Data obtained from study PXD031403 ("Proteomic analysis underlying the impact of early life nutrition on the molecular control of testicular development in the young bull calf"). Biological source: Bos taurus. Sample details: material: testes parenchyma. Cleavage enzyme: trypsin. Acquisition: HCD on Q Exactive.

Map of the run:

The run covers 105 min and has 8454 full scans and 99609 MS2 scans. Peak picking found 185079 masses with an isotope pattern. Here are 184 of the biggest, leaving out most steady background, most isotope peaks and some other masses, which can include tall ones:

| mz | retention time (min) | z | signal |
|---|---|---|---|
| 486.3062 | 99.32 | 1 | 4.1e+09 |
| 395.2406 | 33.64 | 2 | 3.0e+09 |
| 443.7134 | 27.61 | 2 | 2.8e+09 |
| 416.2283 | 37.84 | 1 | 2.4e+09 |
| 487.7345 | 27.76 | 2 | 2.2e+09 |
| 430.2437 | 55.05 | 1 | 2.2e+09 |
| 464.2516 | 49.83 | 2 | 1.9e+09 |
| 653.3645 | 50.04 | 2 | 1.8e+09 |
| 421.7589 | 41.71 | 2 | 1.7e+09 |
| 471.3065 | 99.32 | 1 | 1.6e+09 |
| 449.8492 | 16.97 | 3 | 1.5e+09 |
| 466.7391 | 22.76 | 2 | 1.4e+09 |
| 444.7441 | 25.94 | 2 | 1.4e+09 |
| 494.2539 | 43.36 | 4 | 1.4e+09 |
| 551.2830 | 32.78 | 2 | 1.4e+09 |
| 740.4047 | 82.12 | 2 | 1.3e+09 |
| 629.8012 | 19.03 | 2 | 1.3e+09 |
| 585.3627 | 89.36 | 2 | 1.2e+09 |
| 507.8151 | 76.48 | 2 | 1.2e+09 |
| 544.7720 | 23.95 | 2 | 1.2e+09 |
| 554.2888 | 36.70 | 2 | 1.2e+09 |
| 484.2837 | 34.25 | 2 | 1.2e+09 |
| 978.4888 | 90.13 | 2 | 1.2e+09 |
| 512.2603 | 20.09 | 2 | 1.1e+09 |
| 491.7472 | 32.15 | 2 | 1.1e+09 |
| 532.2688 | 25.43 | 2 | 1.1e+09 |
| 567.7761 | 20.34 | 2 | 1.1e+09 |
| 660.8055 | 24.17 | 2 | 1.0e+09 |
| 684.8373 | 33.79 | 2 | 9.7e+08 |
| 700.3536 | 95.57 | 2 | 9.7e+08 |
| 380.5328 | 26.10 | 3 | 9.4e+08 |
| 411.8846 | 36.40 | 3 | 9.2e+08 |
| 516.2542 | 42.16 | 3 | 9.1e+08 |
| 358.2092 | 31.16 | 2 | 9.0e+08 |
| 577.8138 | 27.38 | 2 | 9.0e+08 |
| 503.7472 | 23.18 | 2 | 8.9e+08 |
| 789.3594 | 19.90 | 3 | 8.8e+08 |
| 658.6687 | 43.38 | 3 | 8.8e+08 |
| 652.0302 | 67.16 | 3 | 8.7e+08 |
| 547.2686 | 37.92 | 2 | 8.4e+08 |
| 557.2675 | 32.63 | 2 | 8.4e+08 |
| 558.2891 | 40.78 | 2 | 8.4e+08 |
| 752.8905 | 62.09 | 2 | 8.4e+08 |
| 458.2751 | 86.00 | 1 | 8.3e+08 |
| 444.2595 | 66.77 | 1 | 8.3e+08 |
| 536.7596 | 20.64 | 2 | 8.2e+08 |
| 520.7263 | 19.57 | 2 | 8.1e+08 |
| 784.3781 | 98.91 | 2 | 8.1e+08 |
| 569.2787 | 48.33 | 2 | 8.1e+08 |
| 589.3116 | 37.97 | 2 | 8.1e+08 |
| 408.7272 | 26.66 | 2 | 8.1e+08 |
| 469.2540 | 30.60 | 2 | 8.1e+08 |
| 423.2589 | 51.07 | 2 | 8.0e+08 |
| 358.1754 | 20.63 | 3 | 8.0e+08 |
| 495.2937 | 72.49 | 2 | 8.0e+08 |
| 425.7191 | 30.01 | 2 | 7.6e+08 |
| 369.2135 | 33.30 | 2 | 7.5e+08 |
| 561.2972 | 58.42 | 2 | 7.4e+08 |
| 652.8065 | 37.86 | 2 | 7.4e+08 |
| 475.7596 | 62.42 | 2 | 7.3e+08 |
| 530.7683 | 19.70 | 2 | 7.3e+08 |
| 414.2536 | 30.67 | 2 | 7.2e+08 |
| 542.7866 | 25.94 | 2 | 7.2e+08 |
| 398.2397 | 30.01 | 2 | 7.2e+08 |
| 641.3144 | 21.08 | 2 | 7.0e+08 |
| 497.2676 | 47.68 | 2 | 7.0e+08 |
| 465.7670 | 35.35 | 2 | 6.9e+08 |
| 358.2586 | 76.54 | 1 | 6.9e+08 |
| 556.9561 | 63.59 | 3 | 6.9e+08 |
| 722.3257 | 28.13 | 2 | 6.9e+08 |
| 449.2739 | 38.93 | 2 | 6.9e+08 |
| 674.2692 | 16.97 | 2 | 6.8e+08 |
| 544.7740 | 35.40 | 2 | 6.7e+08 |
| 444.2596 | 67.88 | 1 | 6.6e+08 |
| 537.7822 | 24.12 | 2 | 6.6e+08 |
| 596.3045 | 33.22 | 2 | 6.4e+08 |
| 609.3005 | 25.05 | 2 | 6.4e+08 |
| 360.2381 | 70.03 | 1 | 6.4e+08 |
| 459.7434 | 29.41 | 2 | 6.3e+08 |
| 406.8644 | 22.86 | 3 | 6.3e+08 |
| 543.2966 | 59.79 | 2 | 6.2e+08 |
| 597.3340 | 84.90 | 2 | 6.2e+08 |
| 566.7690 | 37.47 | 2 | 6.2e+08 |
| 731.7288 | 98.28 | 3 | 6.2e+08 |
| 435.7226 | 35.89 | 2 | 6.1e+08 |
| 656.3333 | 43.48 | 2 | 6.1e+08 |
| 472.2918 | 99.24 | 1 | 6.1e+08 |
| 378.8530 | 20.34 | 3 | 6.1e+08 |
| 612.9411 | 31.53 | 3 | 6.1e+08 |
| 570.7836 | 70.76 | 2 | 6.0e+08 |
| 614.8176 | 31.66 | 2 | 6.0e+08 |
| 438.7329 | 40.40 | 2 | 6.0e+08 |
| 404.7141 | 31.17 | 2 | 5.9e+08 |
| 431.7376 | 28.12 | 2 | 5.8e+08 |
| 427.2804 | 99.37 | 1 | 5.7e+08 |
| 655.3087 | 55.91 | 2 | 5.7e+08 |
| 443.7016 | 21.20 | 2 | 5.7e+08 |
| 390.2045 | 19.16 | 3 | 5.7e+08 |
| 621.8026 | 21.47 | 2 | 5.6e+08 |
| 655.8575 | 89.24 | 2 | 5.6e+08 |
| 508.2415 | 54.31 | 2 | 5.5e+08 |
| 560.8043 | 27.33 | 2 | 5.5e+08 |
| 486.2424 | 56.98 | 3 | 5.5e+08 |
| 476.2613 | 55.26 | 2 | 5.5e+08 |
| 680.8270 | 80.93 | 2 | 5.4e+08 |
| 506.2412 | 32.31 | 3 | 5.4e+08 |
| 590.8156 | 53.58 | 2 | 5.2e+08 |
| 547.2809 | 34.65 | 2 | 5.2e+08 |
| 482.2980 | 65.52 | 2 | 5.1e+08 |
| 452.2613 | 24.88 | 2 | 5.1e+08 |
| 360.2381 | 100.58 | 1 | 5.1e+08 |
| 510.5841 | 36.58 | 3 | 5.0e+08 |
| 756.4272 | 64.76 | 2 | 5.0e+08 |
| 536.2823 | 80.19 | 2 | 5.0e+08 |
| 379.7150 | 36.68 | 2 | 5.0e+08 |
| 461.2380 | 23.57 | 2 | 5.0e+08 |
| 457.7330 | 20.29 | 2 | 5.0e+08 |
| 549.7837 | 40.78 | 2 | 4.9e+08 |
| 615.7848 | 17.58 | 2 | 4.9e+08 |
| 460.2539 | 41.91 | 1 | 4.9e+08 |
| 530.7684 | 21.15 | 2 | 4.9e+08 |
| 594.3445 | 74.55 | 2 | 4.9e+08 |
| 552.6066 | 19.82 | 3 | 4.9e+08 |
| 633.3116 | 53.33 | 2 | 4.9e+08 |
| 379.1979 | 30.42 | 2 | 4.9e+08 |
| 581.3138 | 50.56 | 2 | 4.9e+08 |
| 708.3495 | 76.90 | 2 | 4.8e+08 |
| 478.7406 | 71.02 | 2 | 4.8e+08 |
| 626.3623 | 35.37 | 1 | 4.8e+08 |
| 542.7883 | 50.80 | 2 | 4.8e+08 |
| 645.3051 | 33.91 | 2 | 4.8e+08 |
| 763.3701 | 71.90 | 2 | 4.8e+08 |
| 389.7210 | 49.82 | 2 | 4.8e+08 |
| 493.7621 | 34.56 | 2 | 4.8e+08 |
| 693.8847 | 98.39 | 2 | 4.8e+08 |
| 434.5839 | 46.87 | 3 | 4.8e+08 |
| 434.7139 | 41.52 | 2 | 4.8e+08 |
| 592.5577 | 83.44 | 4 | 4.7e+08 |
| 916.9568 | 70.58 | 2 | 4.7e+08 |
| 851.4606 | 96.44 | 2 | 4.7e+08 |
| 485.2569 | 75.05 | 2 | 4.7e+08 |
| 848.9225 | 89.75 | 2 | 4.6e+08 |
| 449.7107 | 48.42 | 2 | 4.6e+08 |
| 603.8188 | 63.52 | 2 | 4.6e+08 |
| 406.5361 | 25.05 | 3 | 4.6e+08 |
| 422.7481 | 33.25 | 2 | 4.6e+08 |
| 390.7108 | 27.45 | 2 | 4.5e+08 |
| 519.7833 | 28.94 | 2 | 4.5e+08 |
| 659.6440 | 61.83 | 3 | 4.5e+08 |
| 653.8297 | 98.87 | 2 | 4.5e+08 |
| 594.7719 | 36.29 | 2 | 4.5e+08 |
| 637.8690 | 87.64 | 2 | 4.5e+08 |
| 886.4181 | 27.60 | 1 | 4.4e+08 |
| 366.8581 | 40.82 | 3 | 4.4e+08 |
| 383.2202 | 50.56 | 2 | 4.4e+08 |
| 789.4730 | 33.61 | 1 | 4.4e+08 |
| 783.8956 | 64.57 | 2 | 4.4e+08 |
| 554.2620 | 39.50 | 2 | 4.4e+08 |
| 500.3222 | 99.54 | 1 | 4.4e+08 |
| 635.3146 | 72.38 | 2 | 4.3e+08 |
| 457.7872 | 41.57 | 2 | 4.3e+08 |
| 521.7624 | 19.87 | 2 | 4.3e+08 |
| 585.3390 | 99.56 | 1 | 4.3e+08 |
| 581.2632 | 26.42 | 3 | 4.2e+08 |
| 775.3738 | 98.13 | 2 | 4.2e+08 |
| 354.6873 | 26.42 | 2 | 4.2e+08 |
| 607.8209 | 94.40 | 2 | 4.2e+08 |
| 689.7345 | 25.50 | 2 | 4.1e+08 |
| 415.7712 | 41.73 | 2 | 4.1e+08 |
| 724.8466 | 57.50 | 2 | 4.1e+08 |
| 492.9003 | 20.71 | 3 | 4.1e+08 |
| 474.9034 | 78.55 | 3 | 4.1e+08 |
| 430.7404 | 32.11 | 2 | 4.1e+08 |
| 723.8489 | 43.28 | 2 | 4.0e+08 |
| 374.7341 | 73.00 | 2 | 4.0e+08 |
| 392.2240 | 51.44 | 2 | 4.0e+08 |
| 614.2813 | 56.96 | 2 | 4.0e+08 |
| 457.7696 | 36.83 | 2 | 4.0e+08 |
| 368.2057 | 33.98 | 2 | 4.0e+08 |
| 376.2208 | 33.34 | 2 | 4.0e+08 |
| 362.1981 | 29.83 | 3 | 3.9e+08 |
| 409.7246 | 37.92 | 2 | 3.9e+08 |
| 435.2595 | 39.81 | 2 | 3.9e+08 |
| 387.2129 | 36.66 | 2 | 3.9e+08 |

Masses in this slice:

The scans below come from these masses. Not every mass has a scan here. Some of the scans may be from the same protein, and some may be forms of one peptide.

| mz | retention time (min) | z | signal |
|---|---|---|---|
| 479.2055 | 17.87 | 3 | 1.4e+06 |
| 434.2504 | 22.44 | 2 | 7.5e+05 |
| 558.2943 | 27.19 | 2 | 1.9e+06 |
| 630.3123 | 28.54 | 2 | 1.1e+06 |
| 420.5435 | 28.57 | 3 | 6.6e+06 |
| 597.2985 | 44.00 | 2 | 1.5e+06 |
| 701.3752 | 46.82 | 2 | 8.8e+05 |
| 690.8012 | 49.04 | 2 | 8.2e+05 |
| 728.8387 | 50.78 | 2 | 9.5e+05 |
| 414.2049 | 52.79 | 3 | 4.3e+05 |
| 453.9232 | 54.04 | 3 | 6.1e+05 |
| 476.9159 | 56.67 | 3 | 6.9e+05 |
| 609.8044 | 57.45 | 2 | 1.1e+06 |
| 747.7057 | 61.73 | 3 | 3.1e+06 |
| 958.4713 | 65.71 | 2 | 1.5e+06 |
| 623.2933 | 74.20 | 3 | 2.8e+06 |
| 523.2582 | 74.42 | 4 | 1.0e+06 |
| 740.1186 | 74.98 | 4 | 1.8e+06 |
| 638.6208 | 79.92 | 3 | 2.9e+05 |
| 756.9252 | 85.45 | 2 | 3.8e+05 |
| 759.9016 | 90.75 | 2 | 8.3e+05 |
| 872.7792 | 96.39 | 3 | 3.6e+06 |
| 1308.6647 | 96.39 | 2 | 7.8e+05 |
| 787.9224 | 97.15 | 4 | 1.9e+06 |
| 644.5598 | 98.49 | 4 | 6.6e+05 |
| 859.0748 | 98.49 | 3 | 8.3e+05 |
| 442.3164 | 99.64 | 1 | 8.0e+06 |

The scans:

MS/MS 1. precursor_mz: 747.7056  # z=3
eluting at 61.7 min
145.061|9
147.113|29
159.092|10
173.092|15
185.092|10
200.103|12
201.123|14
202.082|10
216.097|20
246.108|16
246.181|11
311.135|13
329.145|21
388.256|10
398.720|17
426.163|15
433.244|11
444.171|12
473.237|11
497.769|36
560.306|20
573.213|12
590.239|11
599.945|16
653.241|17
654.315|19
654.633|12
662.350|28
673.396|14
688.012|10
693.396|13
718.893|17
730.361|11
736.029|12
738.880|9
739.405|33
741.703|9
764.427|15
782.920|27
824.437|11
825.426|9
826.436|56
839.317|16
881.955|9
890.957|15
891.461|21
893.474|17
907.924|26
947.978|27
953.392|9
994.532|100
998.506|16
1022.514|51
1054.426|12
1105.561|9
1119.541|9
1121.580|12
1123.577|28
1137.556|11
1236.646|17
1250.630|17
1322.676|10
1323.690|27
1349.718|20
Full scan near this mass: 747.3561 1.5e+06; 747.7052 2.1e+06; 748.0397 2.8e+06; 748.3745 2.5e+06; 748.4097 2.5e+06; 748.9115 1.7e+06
Top hit: SGTTNESGALSLEPSHIGDLQK 0.99
Peak assignments: 145.061 b(2), 147.113 y(1), 185.092 internal PS, 201.123 internal LS, 216.097 internal TN, 246.108 b(3), 329.145 b(4)-H2O, 388.256 y(3), 444.171 b(5)-NH3, 497.769 y(9)^2, 560.306 y(5), 573.213 b(6)-NH3, 590.239 b(6), 662.350 y(12)^2, 718.893 y(13)^2, 741.703 precursor-H2O^3, 782.920 y(15)^2, 826.436 y(16)^2, 881.955 y(17)-H2O^2, 890.957 y(17)^2, 891.461 y(17)^2 iso1, 947.978 y(18)^2, 994.532 y(9), 998.506 y(19)^2, 1105.561 y(10)-H2O, 1123.577 y(10), 1236.646 y(11), 1323.690 y(12)
Another precursor seems to contribute: TASNVEEAFINTAK (2+), giving 173.092 b(2), 433.244 y(4), 473.237 b(5), 693.396 y(6), 764.427 y(7), 893.474 y(8), 1022.514 y(9), 1121.580 y(10)

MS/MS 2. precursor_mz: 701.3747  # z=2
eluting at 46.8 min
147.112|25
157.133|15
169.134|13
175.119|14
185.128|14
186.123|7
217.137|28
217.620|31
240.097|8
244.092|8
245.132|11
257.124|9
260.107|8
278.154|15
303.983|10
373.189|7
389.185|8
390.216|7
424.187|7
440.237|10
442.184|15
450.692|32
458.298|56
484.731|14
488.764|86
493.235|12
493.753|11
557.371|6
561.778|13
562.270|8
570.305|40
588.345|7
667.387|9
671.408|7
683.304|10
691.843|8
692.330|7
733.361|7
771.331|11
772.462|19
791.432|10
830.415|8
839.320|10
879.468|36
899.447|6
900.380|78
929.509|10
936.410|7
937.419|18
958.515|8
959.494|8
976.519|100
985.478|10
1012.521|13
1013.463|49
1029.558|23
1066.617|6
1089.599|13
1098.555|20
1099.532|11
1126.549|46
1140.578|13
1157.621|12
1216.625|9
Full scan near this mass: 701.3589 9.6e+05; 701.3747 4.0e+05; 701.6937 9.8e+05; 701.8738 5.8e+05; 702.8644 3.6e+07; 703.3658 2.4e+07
Top hit: IMQQETNVPTLK 0.99
Peak assignments: 147.112 y(1), 217.137 a(2), 245.132 b(2), 373.189 b(3), 458.298 y(4), 557.371 y(5), 570.305 y(10)-H2O^2, 671.408 y(6), 772.462 y(7), 1012.521 y(9)-NH3, 1029.558 y(9), 1140.578 y(10)-NH3, 1157.621 y(10)

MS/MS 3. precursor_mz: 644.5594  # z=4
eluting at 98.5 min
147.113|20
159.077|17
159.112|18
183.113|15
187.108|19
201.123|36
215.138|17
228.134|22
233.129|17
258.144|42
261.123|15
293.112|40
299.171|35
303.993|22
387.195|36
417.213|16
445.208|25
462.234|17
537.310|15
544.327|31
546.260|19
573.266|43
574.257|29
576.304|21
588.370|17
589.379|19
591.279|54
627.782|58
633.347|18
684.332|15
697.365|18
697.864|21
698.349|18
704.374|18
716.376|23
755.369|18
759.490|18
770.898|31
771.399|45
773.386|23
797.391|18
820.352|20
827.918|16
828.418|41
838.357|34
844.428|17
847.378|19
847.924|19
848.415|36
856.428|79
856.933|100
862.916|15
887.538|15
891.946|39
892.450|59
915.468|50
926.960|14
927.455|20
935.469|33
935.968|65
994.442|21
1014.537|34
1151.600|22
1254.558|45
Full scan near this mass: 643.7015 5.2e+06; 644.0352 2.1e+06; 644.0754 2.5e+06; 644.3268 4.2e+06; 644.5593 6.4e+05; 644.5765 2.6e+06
Top hit: KYSNEDTLSVALPYFWDHFDK 0.90
Peak assignments: 147.113 y(1), 627.782 y(9)^2, 684.332 y(10)^2, 820.352 b(7)-H2O, 838.357 b(7), 847.378 y(6), 994.442 y(7), 1254.558 y(9)
Another precursor seems to contribute: QGLYELSAGNFELHVAQGDHFIK (4+), giving 299.171 b(3), 462.234 b(4), 544.327 y(4), 591.279 b(5), 716.376 y(6), 844.428 y(7), 915.468 y(8), 1014.537 y(9), 1151.600 y(10)

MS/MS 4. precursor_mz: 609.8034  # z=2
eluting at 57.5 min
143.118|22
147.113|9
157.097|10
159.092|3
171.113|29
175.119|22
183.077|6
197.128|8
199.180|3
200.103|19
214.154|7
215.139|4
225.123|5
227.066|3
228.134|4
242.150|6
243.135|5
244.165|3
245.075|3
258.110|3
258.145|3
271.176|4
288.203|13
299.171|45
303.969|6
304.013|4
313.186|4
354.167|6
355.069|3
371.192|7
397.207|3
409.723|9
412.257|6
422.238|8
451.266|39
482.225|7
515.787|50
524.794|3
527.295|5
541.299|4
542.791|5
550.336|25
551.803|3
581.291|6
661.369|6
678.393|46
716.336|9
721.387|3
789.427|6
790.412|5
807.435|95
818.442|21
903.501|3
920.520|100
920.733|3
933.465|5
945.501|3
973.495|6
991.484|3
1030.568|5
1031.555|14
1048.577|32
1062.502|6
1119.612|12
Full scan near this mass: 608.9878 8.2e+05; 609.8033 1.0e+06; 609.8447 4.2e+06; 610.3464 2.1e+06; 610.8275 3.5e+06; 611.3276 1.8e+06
Top hit: GVEDPDAIFQK 0.90
Peak assignments: 147.113 y(1), 157.097 b(2), 258.145 a(3), 409.723 y(7)^2, 422.238 y(3), 581.291 y(10)^2, 721.387 y(6), 818.442 y(7), 933.465 y(8), 1062.502 y(9)
Another precursor seems to contribute: VAQLEQVYIR (2+), giving 171.113 b(2), 175.119 y(1), 288.203 y(2), 299.171 b(3), 412.257 b(4), 451.266 y(3), 541.299 b(5), 550.336 y(4), 678.393 y(5), 807.435 y(6), 920.520 y(7), 1048.577 y(8), 1119.612 y(9)

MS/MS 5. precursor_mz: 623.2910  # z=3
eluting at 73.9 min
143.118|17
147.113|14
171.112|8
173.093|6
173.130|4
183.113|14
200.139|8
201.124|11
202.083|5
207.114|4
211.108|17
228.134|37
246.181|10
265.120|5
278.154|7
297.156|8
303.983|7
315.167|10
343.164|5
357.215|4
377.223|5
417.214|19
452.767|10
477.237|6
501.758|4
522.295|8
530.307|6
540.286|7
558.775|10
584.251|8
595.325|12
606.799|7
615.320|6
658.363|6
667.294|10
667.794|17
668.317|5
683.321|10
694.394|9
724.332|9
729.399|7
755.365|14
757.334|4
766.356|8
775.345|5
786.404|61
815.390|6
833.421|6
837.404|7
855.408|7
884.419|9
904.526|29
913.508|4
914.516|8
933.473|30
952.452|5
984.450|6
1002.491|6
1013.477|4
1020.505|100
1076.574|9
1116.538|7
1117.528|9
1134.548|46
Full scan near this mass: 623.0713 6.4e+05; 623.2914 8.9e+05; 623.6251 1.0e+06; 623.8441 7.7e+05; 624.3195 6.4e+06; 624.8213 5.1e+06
Top hit: DLSHMVTAEESQYVMK 0.99
Peak assignments: 147.113 y(1), 201.124 a(2), 211.108 b(2)-H2O, 278.154 y(2), 377.223 y(3), 540.286 y(4), 584.251 b(5), 683.321 b(6), 766.356 b(7)-H2O, 837.404 b(8)-H2O, 855.408 b(8), 884.419 y(7), 984.450 b(9)
Another precursor seems to contribute: GIGDPLVSVYAR (2+), giving 171.112 b(2), 228.134 b(3), 343.164 b(4), 595.325 y(5), 694.394 y(6), 904.526 y(8), 1076.574 y(10)

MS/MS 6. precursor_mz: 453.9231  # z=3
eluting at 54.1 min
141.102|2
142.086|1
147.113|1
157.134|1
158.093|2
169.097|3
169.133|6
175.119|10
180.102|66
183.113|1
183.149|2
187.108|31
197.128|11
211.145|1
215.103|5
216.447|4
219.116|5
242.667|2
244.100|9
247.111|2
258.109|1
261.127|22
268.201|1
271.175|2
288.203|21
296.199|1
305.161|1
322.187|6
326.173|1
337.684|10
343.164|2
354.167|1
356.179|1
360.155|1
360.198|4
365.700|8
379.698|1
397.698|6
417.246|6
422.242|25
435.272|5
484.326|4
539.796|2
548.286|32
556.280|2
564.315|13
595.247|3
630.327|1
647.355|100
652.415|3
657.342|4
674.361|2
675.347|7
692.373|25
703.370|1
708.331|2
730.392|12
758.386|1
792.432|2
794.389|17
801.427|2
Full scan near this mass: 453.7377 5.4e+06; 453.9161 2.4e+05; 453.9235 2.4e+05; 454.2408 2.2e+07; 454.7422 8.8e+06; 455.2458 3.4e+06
Top hit: none found
Part of the spectrum fits: LM[Oxidation]VMEIR (2+), giving 175.119 y(1), 261.127 b(2), 288.203 y(2), 360.198 b(3), 417.246 y(3), 548.286 y(4), 647.355 y(5), 794.389 y(6)

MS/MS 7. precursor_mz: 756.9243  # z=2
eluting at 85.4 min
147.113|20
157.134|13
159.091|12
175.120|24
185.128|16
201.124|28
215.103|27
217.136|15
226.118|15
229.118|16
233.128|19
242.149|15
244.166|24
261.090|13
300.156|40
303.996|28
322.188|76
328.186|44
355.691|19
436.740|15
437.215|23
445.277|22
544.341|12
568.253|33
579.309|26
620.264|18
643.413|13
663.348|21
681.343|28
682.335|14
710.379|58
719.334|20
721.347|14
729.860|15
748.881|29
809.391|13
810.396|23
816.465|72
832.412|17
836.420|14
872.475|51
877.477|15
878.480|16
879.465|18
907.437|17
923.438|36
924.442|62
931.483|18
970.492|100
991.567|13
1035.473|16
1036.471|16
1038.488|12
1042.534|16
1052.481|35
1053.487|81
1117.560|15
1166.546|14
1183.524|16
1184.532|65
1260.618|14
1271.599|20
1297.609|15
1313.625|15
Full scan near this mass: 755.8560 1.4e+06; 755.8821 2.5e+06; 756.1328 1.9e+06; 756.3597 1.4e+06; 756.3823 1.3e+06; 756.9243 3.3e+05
Top hit: ILQNLDPPFSIAGK 0.60
Peak assignments: 147.113 y(1), 816.465 y(8), 931.483 y(9)
Another precursor seems to contribute: VDIMENQIMDFR (2+), giving 175.120 y(1), 215.103 b(2), 322.188 y(2), 328.186 b(3), 437.215 y(3), 568.253 y(4), 681.343 y(5), 923.438 y(7), 1052.481 y(8), 1183.524 y(9)

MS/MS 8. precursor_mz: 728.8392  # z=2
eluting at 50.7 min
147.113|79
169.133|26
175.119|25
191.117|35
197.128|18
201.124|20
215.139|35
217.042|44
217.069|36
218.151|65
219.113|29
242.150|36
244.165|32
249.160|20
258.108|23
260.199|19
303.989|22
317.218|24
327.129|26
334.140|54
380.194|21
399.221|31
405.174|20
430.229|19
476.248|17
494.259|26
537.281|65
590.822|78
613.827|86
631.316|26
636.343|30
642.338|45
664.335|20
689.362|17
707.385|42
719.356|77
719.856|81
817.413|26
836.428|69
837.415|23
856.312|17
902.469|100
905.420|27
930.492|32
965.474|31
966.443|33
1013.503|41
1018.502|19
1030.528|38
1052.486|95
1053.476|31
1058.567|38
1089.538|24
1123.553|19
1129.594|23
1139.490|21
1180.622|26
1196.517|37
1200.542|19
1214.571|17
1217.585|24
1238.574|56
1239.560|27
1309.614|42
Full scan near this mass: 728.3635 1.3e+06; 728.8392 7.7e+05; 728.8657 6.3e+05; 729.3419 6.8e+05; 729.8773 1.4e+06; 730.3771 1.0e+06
Top hit: FADASEEAVSFQR 0.99
Peak assignments: 175.119 y(1), 191.117 a(2), 219.113 b(2), 258.108 internal ADA, 334.140 b(3), 405.174 b(4), 537.281 y(4), 636.343 y(5), 689.362 y(6)-H2O, 707.385 y(6), 836.428 y(7), 965.474 y(8), 1052.486 y(9), 1123.553 y(10), 1238.574 y(11), 1309.614 y(12)

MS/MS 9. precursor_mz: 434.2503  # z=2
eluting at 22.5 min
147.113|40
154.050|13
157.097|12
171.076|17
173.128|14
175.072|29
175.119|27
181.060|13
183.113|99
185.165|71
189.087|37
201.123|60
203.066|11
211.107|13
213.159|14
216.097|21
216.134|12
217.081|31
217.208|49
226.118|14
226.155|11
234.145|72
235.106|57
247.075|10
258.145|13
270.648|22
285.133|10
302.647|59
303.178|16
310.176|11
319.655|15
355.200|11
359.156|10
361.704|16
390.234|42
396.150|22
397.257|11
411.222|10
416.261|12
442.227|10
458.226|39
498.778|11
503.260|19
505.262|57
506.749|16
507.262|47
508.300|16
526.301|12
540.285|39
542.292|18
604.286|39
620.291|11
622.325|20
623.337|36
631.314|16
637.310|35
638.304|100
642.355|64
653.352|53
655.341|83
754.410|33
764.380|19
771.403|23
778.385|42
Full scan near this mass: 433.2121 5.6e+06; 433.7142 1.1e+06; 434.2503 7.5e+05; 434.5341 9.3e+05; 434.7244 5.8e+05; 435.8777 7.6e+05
Top hit: VLEELHK 0.40; alternatively LVEEHLK 0.20
More than one sequence is compatible with the scan.
Peak assignments, taking the likeliest candidate: 147.113 y(1), 185.165 a(2), 213.159 b(2), 319.655 y(5)-NH3^2, 397.257 y(3), 526.301 y(4), 638.304 y(5)-NH3, 655.341 y(5)

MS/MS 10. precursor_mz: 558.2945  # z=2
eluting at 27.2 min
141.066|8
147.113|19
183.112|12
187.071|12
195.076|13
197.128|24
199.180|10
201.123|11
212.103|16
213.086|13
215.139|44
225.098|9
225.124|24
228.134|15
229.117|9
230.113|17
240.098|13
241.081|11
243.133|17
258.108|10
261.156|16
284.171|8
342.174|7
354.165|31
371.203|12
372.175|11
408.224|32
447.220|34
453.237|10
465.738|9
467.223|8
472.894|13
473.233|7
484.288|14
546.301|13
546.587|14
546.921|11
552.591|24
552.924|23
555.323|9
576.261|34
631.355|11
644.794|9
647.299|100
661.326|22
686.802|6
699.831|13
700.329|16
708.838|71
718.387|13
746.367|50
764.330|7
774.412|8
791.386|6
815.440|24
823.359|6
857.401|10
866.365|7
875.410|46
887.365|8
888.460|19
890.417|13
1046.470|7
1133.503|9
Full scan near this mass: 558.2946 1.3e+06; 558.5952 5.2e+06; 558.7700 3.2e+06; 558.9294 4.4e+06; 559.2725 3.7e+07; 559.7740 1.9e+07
Top hit: LNNLDSQGVR 0.90
Peak assignments: 228.134 b(2), 342.174 b(3), 546.301 y(5), 661.326 y(6), 774.412 y(7), 888.460 y(8)
Another precursor seems to contribute: ELEVAEGEGGK (2+), giving 147.113 y(1), 243.133 b(2), 261.156 y(3), 372.175 b(3), 447.220 y(5), 576.261 y(6), 647.299 y(7), 746.367 y(8), 875.410 y(9)

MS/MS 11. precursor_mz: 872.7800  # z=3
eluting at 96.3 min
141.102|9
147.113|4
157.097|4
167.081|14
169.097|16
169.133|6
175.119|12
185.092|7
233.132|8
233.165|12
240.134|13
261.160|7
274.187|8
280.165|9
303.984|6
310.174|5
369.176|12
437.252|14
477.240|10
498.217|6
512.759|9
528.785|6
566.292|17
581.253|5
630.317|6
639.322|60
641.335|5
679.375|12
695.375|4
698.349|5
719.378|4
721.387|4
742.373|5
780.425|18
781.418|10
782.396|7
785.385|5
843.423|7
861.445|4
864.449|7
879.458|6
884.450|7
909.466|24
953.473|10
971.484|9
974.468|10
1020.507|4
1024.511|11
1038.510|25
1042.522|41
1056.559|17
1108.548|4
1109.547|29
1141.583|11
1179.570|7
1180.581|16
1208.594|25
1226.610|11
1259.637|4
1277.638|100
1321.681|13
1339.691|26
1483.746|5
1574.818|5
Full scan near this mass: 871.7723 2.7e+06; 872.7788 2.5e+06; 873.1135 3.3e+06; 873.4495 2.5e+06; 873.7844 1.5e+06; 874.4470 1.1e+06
Top hit: YPSPPVGSVSAPSLPAAEETLEYVR 0.99
Peak assignments: 141.102 internal AP-CO, 157.097 internal VG, 167.081 internal PS-H2O, 169.097 internal AP, 175.119 y(1), 185.092 internal PS, 233.132 a(2), 240.134 internal PAA, 274.187 y(2), 369.176 internal PAAE, 437.252 y(3), 498.217 internal PAAEE, 566.292 y(4), 630.317 y(11)-H2O^2, 639.322 y(11)^2, 641.335 b(6), 679.375 y(5), 698.349 b(7), 780.425 y(6), 785.385 b(8), 884.450 b(9), 909.466 y(7), 953.473 b(10)-H2O, 971.484 b(10), 1020.507 y(8)-H2O, 1024.511 b(11)-H2O, 1038.510 y(8), 1042.522 b(11), 1109.547 y(9), 1180.581 y(10), 1208.594 b(13)-H2O, 1226.610 b(13), 1259.637 y(11)-H2O, 1277.638 y(11), 1321.681 b(14)-H2O, 1339.691 b(14), 1574.818 y(14)

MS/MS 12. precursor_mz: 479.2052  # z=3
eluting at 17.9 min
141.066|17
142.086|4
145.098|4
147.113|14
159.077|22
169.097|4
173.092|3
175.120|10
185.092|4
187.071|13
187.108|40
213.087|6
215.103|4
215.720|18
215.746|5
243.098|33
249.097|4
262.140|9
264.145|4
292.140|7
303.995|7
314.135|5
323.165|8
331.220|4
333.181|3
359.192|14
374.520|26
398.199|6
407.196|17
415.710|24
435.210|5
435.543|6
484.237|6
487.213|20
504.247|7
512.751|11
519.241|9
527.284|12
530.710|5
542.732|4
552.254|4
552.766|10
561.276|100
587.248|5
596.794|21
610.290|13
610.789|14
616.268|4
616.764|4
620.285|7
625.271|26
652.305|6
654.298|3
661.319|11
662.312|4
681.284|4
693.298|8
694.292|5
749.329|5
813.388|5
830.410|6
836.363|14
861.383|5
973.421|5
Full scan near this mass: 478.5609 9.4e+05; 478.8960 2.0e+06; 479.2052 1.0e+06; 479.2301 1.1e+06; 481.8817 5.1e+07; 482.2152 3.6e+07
Top hit: GEFEHSETGEGEK 0.99
Peak assignments: 147.113 y(1), 159.077 a(2), 187.071 b(2), 487.213 y(9)^2, 519.241 y(5), 542.732 y(10)-H2O^2, 616.268 y(11)-H2O^2, 616.764 y(11)-H2O^2 iso1, 620.285 y(6), 625.271 y(11)^2, 681.284 y(12)-NH3^2, 749.329 y(7), 836.363 y(8), 973.421 y(9)

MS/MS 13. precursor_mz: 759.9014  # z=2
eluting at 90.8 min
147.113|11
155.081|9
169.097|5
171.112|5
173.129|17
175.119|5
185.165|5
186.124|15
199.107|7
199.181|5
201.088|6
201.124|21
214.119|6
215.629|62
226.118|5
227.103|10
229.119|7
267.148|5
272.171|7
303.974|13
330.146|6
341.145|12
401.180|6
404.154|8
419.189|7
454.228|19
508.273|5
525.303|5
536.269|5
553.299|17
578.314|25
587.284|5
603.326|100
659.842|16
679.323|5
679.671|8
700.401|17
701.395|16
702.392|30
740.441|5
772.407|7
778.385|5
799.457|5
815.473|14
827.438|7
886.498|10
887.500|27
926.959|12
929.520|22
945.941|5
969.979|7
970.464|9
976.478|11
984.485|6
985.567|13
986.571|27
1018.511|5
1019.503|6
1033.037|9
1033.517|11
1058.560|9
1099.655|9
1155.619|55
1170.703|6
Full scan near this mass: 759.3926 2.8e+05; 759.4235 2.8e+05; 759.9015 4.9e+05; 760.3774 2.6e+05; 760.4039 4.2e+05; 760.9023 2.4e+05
Top hit: SLYPENLVPSFPR 0.99
Peak assignments: 173.129 a(2), 175.119 y(1), 201.124 b(2), 272.171 y(2), 341.145 internal PEN, 454.228 internal PENL, 553.299 internal PENLV, 578.314 y(10)^2, 603.326 y(5), 659.842 y(11)^2, 702.392 y(6), 815.473 y(7), 929.520 y(8), 1058.560 y(9), 1155.619 y(10)

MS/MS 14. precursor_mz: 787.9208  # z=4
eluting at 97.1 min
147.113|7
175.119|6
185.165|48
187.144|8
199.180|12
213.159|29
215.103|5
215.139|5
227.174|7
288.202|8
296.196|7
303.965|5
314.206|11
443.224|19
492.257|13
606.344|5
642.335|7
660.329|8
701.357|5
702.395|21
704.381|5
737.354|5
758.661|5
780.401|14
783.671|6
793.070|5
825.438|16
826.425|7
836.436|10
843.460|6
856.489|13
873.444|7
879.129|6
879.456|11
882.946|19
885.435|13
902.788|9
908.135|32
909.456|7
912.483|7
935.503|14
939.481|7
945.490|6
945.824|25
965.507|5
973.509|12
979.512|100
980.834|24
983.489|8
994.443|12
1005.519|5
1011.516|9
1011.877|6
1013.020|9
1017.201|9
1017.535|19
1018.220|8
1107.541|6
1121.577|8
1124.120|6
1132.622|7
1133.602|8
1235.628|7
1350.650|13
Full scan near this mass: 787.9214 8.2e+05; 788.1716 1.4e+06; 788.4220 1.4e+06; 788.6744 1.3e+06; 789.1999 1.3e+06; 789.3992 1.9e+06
Top hit: VLTLSERPLDFLDLERPAPTPQNEEIR 0.99
Peak assignments: 175.119 y(1), 185.165 a(2), 187.144 internal LT-CO, 213.159 b(2), 215.139 internal LT, 288.202 y(2), 296.196 b(3)-H2O, 314.206 b(3), 443.224 y(7)^2, 660.329 y(5), 704.381 y(12)^2, 783.671 precursor-NH3^4, 825.438 y(14)^2, 879.129 y(22)^3, 879.456 y(22)^3 iso1, 882.946 y(15)^2, 885.435 y(7), 908.135 y(23)^3, 939.481 y(16)^2, 945.824 y(24)^3, 979.512 y(25)^3, 1013.020 y(17)^2, 1017.201 y(26)^3, 1017.535 y(26)^3 iso1, 1124.120 b(20)-NH3^2, 1132.622 b(20)^2
Another precursor seems to contribute: LLDNWDTLASTLSK (2+), giving 147.113 y(1), 227.174 b(2), 606.344 y(6), 935.503 y(9), 1121.577 y(10), 1235.628 y(11), 1350.650 y(12)

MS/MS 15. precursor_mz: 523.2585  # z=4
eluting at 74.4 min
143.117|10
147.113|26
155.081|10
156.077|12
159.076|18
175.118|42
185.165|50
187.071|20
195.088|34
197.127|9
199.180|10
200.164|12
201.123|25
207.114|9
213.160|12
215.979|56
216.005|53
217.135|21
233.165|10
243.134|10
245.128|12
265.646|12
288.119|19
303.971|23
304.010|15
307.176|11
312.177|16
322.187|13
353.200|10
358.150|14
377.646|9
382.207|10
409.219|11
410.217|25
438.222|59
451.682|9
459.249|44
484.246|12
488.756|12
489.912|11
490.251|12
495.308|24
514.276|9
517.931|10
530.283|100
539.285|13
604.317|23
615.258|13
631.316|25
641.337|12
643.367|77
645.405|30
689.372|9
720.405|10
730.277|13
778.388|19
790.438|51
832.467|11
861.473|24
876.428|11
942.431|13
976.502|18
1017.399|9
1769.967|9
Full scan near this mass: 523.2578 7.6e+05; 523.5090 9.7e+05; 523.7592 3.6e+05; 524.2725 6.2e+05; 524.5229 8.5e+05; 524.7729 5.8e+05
Top hit: VIGHYAGEDATDAFLAFHR 0.99
Peak assignments: 175.118 y(1), 185.165 a(2), 213.160 b(2), 265.646 y(4)^2, 288.119 internal DAT, 312.177 y(2), 322.187 y(5)^2, 358.150 internal GHY, 459.249 y(3), 488.756 y(8)^2, 530.283 y(4), 539.285 y(9)^2, 641.337 b(6), 643.367 y(5), 790.438 y(6), 861.473 y(7), 942.431 b(9), 976.502 y(8)

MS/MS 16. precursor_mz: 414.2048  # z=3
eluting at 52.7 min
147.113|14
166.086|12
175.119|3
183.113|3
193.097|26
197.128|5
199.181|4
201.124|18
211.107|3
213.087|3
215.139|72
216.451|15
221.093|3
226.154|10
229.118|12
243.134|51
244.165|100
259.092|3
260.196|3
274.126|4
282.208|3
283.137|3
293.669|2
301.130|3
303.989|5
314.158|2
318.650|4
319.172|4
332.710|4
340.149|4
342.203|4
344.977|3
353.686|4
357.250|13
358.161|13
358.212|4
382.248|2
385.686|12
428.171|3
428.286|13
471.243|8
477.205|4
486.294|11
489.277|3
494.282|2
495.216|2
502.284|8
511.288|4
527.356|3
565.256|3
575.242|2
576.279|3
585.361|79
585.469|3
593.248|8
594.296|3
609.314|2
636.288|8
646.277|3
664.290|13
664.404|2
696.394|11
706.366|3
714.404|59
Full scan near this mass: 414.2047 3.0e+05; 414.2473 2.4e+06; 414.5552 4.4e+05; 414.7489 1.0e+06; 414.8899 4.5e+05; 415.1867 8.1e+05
Top hit: DLELPDVHM[Oxidation]R 0.85
Peak assignments: 175.119 y(1), 201.124 a(2), 211.107 b(2)-H2O, 229.118 b(2), 340.149 b(3)-H2O, 353.686 y(6)-CH4SO^2, 358.161 b(3), 385.686 y(6)^2, 471.243 b(4), 494.282 y(4)-CH4SO, 609.314 y(5)-CH4SO, 706.366 y(6)-CH4SO
Another precursor seems to contribute: IEVEIPK (2+), giving 147.113 y(1), 243.134 b(2), 244.165 y(2), 342.203 b(3), 357.250 y(3), 486.294 y(4), 585.361 y(5), 714.404 y(6)

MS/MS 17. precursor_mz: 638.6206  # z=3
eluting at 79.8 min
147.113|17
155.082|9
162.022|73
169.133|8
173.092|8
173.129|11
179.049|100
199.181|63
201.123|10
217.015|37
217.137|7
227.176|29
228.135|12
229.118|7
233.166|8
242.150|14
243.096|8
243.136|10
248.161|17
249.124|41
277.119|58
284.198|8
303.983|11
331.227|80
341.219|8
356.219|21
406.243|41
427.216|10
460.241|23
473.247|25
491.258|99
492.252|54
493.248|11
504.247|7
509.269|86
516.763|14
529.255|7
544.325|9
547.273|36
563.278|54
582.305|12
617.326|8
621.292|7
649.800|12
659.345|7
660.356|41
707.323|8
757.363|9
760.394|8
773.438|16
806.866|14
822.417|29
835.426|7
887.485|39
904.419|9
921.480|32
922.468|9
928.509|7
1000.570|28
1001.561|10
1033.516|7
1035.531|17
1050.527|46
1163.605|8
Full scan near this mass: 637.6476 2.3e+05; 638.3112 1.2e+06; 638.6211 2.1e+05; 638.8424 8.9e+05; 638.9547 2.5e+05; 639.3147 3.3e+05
Top hit: ATEGAADSFQDHFWGFK 0.90
Peak assignments: 147.113 y(1), 155.082 b(2)-H2O, 173.092 b(2), 649.800 y(10)^2, 707.323 y(11)^2, 806.866 y(14)^2

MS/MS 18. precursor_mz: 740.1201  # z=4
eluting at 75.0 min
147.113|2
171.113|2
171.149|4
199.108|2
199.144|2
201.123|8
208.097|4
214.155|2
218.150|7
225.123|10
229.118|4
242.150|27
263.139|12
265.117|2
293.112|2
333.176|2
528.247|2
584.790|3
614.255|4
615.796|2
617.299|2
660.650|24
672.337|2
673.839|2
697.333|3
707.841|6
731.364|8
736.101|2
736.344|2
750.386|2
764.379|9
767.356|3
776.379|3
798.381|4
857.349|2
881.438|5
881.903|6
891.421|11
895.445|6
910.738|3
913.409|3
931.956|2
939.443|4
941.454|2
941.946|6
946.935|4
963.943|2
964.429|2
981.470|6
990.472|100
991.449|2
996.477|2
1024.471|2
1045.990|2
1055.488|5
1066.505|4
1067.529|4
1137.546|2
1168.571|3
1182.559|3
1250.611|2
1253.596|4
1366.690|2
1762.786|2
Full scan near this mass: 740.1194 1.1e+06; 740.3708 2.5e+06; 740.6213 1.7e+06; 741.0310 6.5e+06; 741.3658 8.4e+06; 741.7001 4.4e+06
Top hit: VVGGRENGGDNLPSPTGSGDRPLPDHIPF 0.60
Peak assignments: 171.149 a(2), 199.144 b(2), 263.139 y(2), 528.247 b(11)^2, 584.790 b(12)^2, 895.445 y(17)^2, 1055.488 b(11), 1168.571 b(12)

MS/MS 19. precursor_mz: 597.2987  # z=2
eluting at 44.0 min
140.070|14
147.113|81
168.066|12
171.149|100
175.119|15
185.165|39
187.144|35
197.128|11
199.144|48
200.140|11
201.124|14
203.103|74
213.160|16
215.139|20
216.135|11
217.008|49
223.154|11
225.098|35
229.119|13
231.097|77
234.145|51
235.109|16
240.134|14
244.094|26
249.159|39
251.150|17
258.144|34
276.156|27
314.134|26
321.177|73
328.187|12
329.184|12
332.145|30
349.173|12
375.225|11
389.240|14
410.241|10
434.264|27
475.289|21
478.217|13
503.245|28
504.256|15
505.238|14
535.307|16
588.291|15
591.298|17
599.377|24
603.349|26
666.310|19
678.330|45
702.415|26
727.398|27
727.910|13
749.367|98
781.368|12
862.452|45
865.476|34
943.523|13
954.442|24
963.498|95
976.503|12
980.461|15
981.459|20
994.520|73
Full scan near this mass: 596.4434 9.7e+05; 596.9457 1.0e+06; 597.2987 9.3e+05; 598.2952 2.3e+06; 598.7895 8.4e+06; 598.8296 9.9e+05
Top hit: TETLASLEDSK 0.99
Peak assignments: 147.113 y(1), 203.103 a(2), 216.135 y(2)-H2O, 231.097 b(2), 234.145 y(2), 314.134 b(3)-H2O, 332.145 b(3), 349.173 y(3), 478.217 y(4), 588.291 precursor-H2O^2, 591.298 y(5), 678.330 y(6), 749.367 y(7), 862.452 y(8), 963.498 y(9)
Another precursor seems to contribute: VVEYVQSLQK (2+), giving 199.144 b(2), 328.187 b(3), 475.289 y(4), 603.349 y(5), 702.415 y(6), 865.476 y(7), 994.520 y(8)

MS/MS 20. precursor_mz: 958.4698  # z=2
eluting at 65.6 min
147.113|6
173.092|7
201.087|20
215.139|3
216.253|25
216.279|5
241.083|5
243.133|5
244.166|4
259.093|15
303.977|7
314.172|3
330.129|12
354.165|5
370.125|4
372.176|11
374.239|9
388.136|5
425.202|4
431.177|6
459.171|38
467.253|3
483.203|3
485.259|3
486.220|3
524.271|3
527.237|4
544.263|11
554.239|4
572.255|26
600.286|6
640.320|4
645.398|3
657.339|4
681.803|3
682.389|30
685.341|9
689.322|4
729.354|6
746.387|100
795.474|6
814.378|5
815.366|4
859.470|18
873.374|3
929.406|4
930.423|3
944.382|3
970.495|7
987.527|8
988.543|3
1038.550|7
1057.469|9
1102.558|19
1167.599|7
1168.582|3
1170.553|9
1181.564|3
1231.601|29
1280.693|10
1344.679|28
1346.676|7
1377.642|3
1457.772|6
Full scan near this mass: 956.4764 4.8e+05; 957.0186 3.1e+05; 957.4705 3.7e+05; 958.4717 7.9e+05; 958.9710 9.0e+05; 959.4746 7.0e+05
Top hit: AEEEILEDQLPM[Oxidation]QNLK 0.70; alternatively AEEEILEDQLP[Oxidation]MQNLK 0.30
The peaks do not settle the modification site.
Peak assignments, taking the likeliest candidate: 147.113 y(1), 173.092 a(2), 201.087 b(2), 215.139 internal EI-CO, 241.083 internal EE-H2O, 243.133 internal EI, 259.093 internal EE, 330.129 b(3), 354.165 internal EEI-H2O, 370.125 internal EEE-H2O, 372.176 internal EEI, 374.239 y(3), 388.136 internal EEE, 431.177 a(4), 459.171 b(4), 485.259 internal EEIL, 486.220 internal LEDQ, 544.263 a(5), 554.239 b(5)-H2O, 572.255 b(5), 682.389 y(6)-CH4SO, 685.341 b(6), 729.354 y(6)-NH3, 746.387 y(6), 795.474 y(7)-CH4SO, 814.378 b(7), 859.470 y(7), 929.406 b(8), 970.495 y(8)-NH3, 987.527 y(8), 1038.550 y(9)-CH4SO, 1057.469 b(9), 1102.558 y(9), 1167.599 y(10)-CH4SO, 1170.553 b(10), 1231.601 y(10), 1344.679 y(11), 1457.772 y(12)

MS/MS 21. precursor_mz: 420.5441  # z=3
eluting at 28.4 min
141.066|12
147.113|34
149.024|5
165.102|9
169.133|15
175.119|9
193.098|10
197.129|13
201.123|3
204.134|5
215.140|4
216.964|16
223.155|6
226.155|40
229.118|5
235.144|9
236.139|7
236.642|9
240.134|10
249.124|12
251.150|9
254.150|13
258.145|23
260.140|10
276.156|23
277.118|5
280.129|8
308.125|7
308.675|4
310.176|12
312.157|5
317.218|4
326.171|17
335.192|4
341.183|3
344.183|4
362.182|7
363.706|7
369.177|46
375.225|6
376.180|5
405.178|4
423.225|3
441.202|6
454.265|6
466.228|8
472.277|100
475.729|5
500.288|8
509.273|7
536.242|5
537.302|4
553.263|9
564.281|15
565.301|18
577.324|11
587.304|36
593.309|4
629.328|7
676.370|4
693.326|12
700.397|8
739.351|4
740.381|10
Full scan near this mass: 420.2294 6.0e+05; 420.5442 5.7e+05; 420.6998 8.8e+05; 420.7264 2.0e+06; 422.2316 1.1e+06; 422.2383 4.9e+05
Top hit: HLEFSHAQYK 0.90
Peak assignments: 147.113 y(1), 223.155 a(2), 251.150 b(2), 310.176 y(2), 362.182 b(3)-H2O, 376.180 b(6)^2, 475.729 b(8)^2, 509.273 y(4)

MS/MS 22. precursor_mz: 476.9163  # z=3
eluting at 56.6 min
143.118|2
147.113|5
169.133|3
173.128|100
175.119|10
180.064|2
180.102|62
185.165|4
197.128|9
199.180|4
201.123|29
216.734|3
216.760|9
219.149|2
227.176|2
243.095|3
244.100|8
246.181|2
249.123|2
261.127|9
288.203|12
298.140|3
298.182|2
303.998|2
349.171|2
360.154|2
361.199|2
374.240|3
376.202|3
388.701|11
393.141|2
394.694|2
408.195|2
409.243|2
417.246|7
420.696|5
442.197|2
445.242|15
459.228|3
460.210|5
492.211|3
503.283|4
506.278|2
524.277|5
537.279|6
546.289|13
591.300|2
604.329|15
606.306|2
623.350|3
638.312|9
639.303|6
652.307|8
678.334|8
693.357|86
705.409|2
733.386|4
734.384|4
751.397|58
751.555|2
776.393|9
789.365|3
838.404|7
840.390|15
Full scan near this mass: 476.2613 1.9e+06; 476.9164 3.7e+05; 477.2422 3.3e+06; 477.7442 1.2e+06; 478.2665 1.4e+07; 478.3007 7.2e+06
Top hit: SLHSVVQSLESDK 0.99
Peak assignments: 147.113 y(1), 173.128 a(2), 201.123 b(2), 349.171 y(3), 376.202 b(7)^2, 394.694 y(7)-H2O^2, 460.210 y(4)-H2O, 506.278 b(5)-H2O, 524.277 b(5), 537.279 y(10)-H2O^2, 546.289 y(10)^2, 591.300 y(5), 606.306 y(11)-NH3^2, 623.350 b(6), 678.334 y(6), 733.386 b(7)-H2O, 734.384 b(7)-NH3, 751.397 b(7), 789.365 y(7)-NH3
Another precursor seems to contribute: LM[Oxidation]FEELR (2+), giving 175.119 y(1), 261.127 b(2), 288.203 y(2), 408.195 b(3), 417.246 y(3), 693.357 y(5), 840.390 y(6)

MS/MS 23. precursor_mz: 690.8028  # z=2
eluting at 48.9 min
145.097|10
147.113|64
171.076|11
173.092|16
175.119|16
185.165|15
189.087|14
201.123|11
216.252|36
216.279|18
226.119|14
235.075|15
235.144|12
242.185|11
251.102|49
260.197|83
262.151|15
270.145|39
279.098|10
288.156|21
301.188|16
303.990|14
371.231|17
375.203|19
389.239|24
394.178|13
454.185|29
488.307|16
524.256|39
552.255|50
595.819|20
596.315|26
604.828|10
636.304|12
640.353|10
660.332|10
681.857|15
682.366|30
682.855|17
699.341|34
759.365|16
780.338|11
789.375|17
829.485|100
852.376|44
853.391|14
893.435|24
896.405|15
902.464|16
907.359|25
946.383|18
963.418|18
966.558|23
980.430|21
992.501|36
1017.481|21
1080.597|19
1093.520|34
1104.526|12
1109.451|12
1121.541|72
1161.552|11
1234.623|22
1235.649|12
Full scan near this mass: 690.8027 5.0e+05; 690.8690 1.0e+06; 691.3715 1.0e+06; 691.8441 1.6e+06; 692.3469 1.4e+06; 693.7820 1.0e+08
Top hit: M[Oxidation]SEDLEDELGAR 0.90
Peak assignments: 171.076 b(2)-CH4SO, 175.119 y(1), 235.075 b(2), 660.332 y(6), 789.375 y(7), 902.464 y(8), 1017.481 y(9)
Another precursor seems to contribute: STVLQSELESC[Carbamidomethyl]K (2+), giving 147.113 y(1), 189.087 b(2), 288.156 b(3), 394.178 y(3), 636.304 y(5), 852.376 y(7), 980.430 y(8), 1093.520 y(9)

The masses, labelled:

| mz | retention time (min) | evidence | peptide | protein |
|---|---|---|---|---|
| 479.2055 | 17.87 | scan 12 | GEFEHSETGEGEK | RBM6 |
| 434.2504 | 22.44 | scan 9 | VLEELHK (only a guess) | - |
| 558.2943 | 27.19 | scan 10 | LNNLDSQGVR | TRAFD1 |
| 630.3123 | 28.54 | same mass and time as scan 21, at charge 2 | HLEFSHAQYK | NANS |
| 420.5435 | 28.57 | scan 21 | HLEFSHAQYK | NANS |
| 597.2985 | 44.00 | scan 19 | TETLASLEDSK | CLIP1 |
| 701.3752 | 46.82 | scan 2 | IMQQETNVPTLK | NUFIP2 |
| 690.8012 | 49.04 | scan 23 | M[Oxidation]SEDLEDELGAR | CCDC102A |
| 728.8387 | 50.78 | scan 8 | FADASEEAVSFQR | CLIP1 |
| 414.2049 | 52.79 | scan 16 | DLELPDVHM[Oxidation]R | PHC2 |
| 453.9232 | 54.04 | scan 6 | no label | - |
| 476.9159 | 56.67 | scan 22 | SLHSVVQSLESDK | CLIP1 |
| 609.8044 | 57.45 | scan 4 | GVEDPDAIFQK | TRAFD1 |
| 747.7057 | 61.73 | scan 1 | SGTTNESGALSLEPSHIGDLQK | NUFIP2 |
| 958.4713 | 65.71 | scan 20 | AEEEILEDQLPM[Oxidation]QNLK (site uncertain) | NDUFV3 |
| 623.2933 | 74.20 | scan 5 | DLSHMVTAEESQYVMK | SERPINI1 |
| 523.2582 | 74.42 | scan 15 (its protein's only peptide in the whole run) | VIGHYAGEDATDAFLAFHR | FADS2 (rests on one peptide) |
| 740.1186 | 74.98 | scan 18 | VVGGRENGGDNLPSPTGSGDRPLPDHIPF (uncertain) | TPD52L2, if the peptide is right |
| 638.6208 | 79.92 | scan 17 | ATEGAADSFQDHFWGFK | VCAN |
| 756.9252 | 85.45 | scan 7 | ILQNLDPPFSIAGK (uncertain) | RBM6, if the peptide is right |
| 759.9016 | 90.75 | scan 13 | SLYPENLVPSFPR | TRAFD1 |
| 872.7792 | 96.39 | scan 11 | YPSPPVGSVSAPSLPAAEETLEYVR | CRKL |
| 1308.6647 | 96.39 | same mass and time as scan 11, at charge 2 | YPSPPVGSVSAPSLPAAEETLEYVR | CRKL |
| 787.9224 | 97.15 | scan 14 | VLTLSERPLDFLDLERPAPTPQNEEIR | C2H2orf33 |
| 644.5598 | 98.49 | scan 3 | KYSNEDTLSVALPYFWDHFDK | EEF1G |
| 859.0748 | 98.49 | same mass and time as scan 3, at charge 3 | KYSNEDTLSVALPYFWDHFDK | EEF1G |
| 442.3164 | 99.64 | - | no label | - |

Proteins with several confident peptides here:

- Scans 1 and 2: 2 peptides of Nuclear FMR1 interacting protein 2 (NUFIP2, A0AAA9TDA2). These scans cover residues 246-257 and 584-605 of its 697 residues.
- Scans 4, 10 and 13: 3 peptides of TRAF-type zinc finger domain-containing protein 1 (TRAFD1, Q58D05). These scans cover residues 329-339, 485-494 and 518-530 of its 580 residues.
- Scans 8, 19 and 22: 3 peptides of CAP-Gly domain containing linker protein 1 (CLIP1, A0A3Q1MMB2). These scans cover residues 849-861, 1848-1858 and 2045-2057 of its 2215 residues.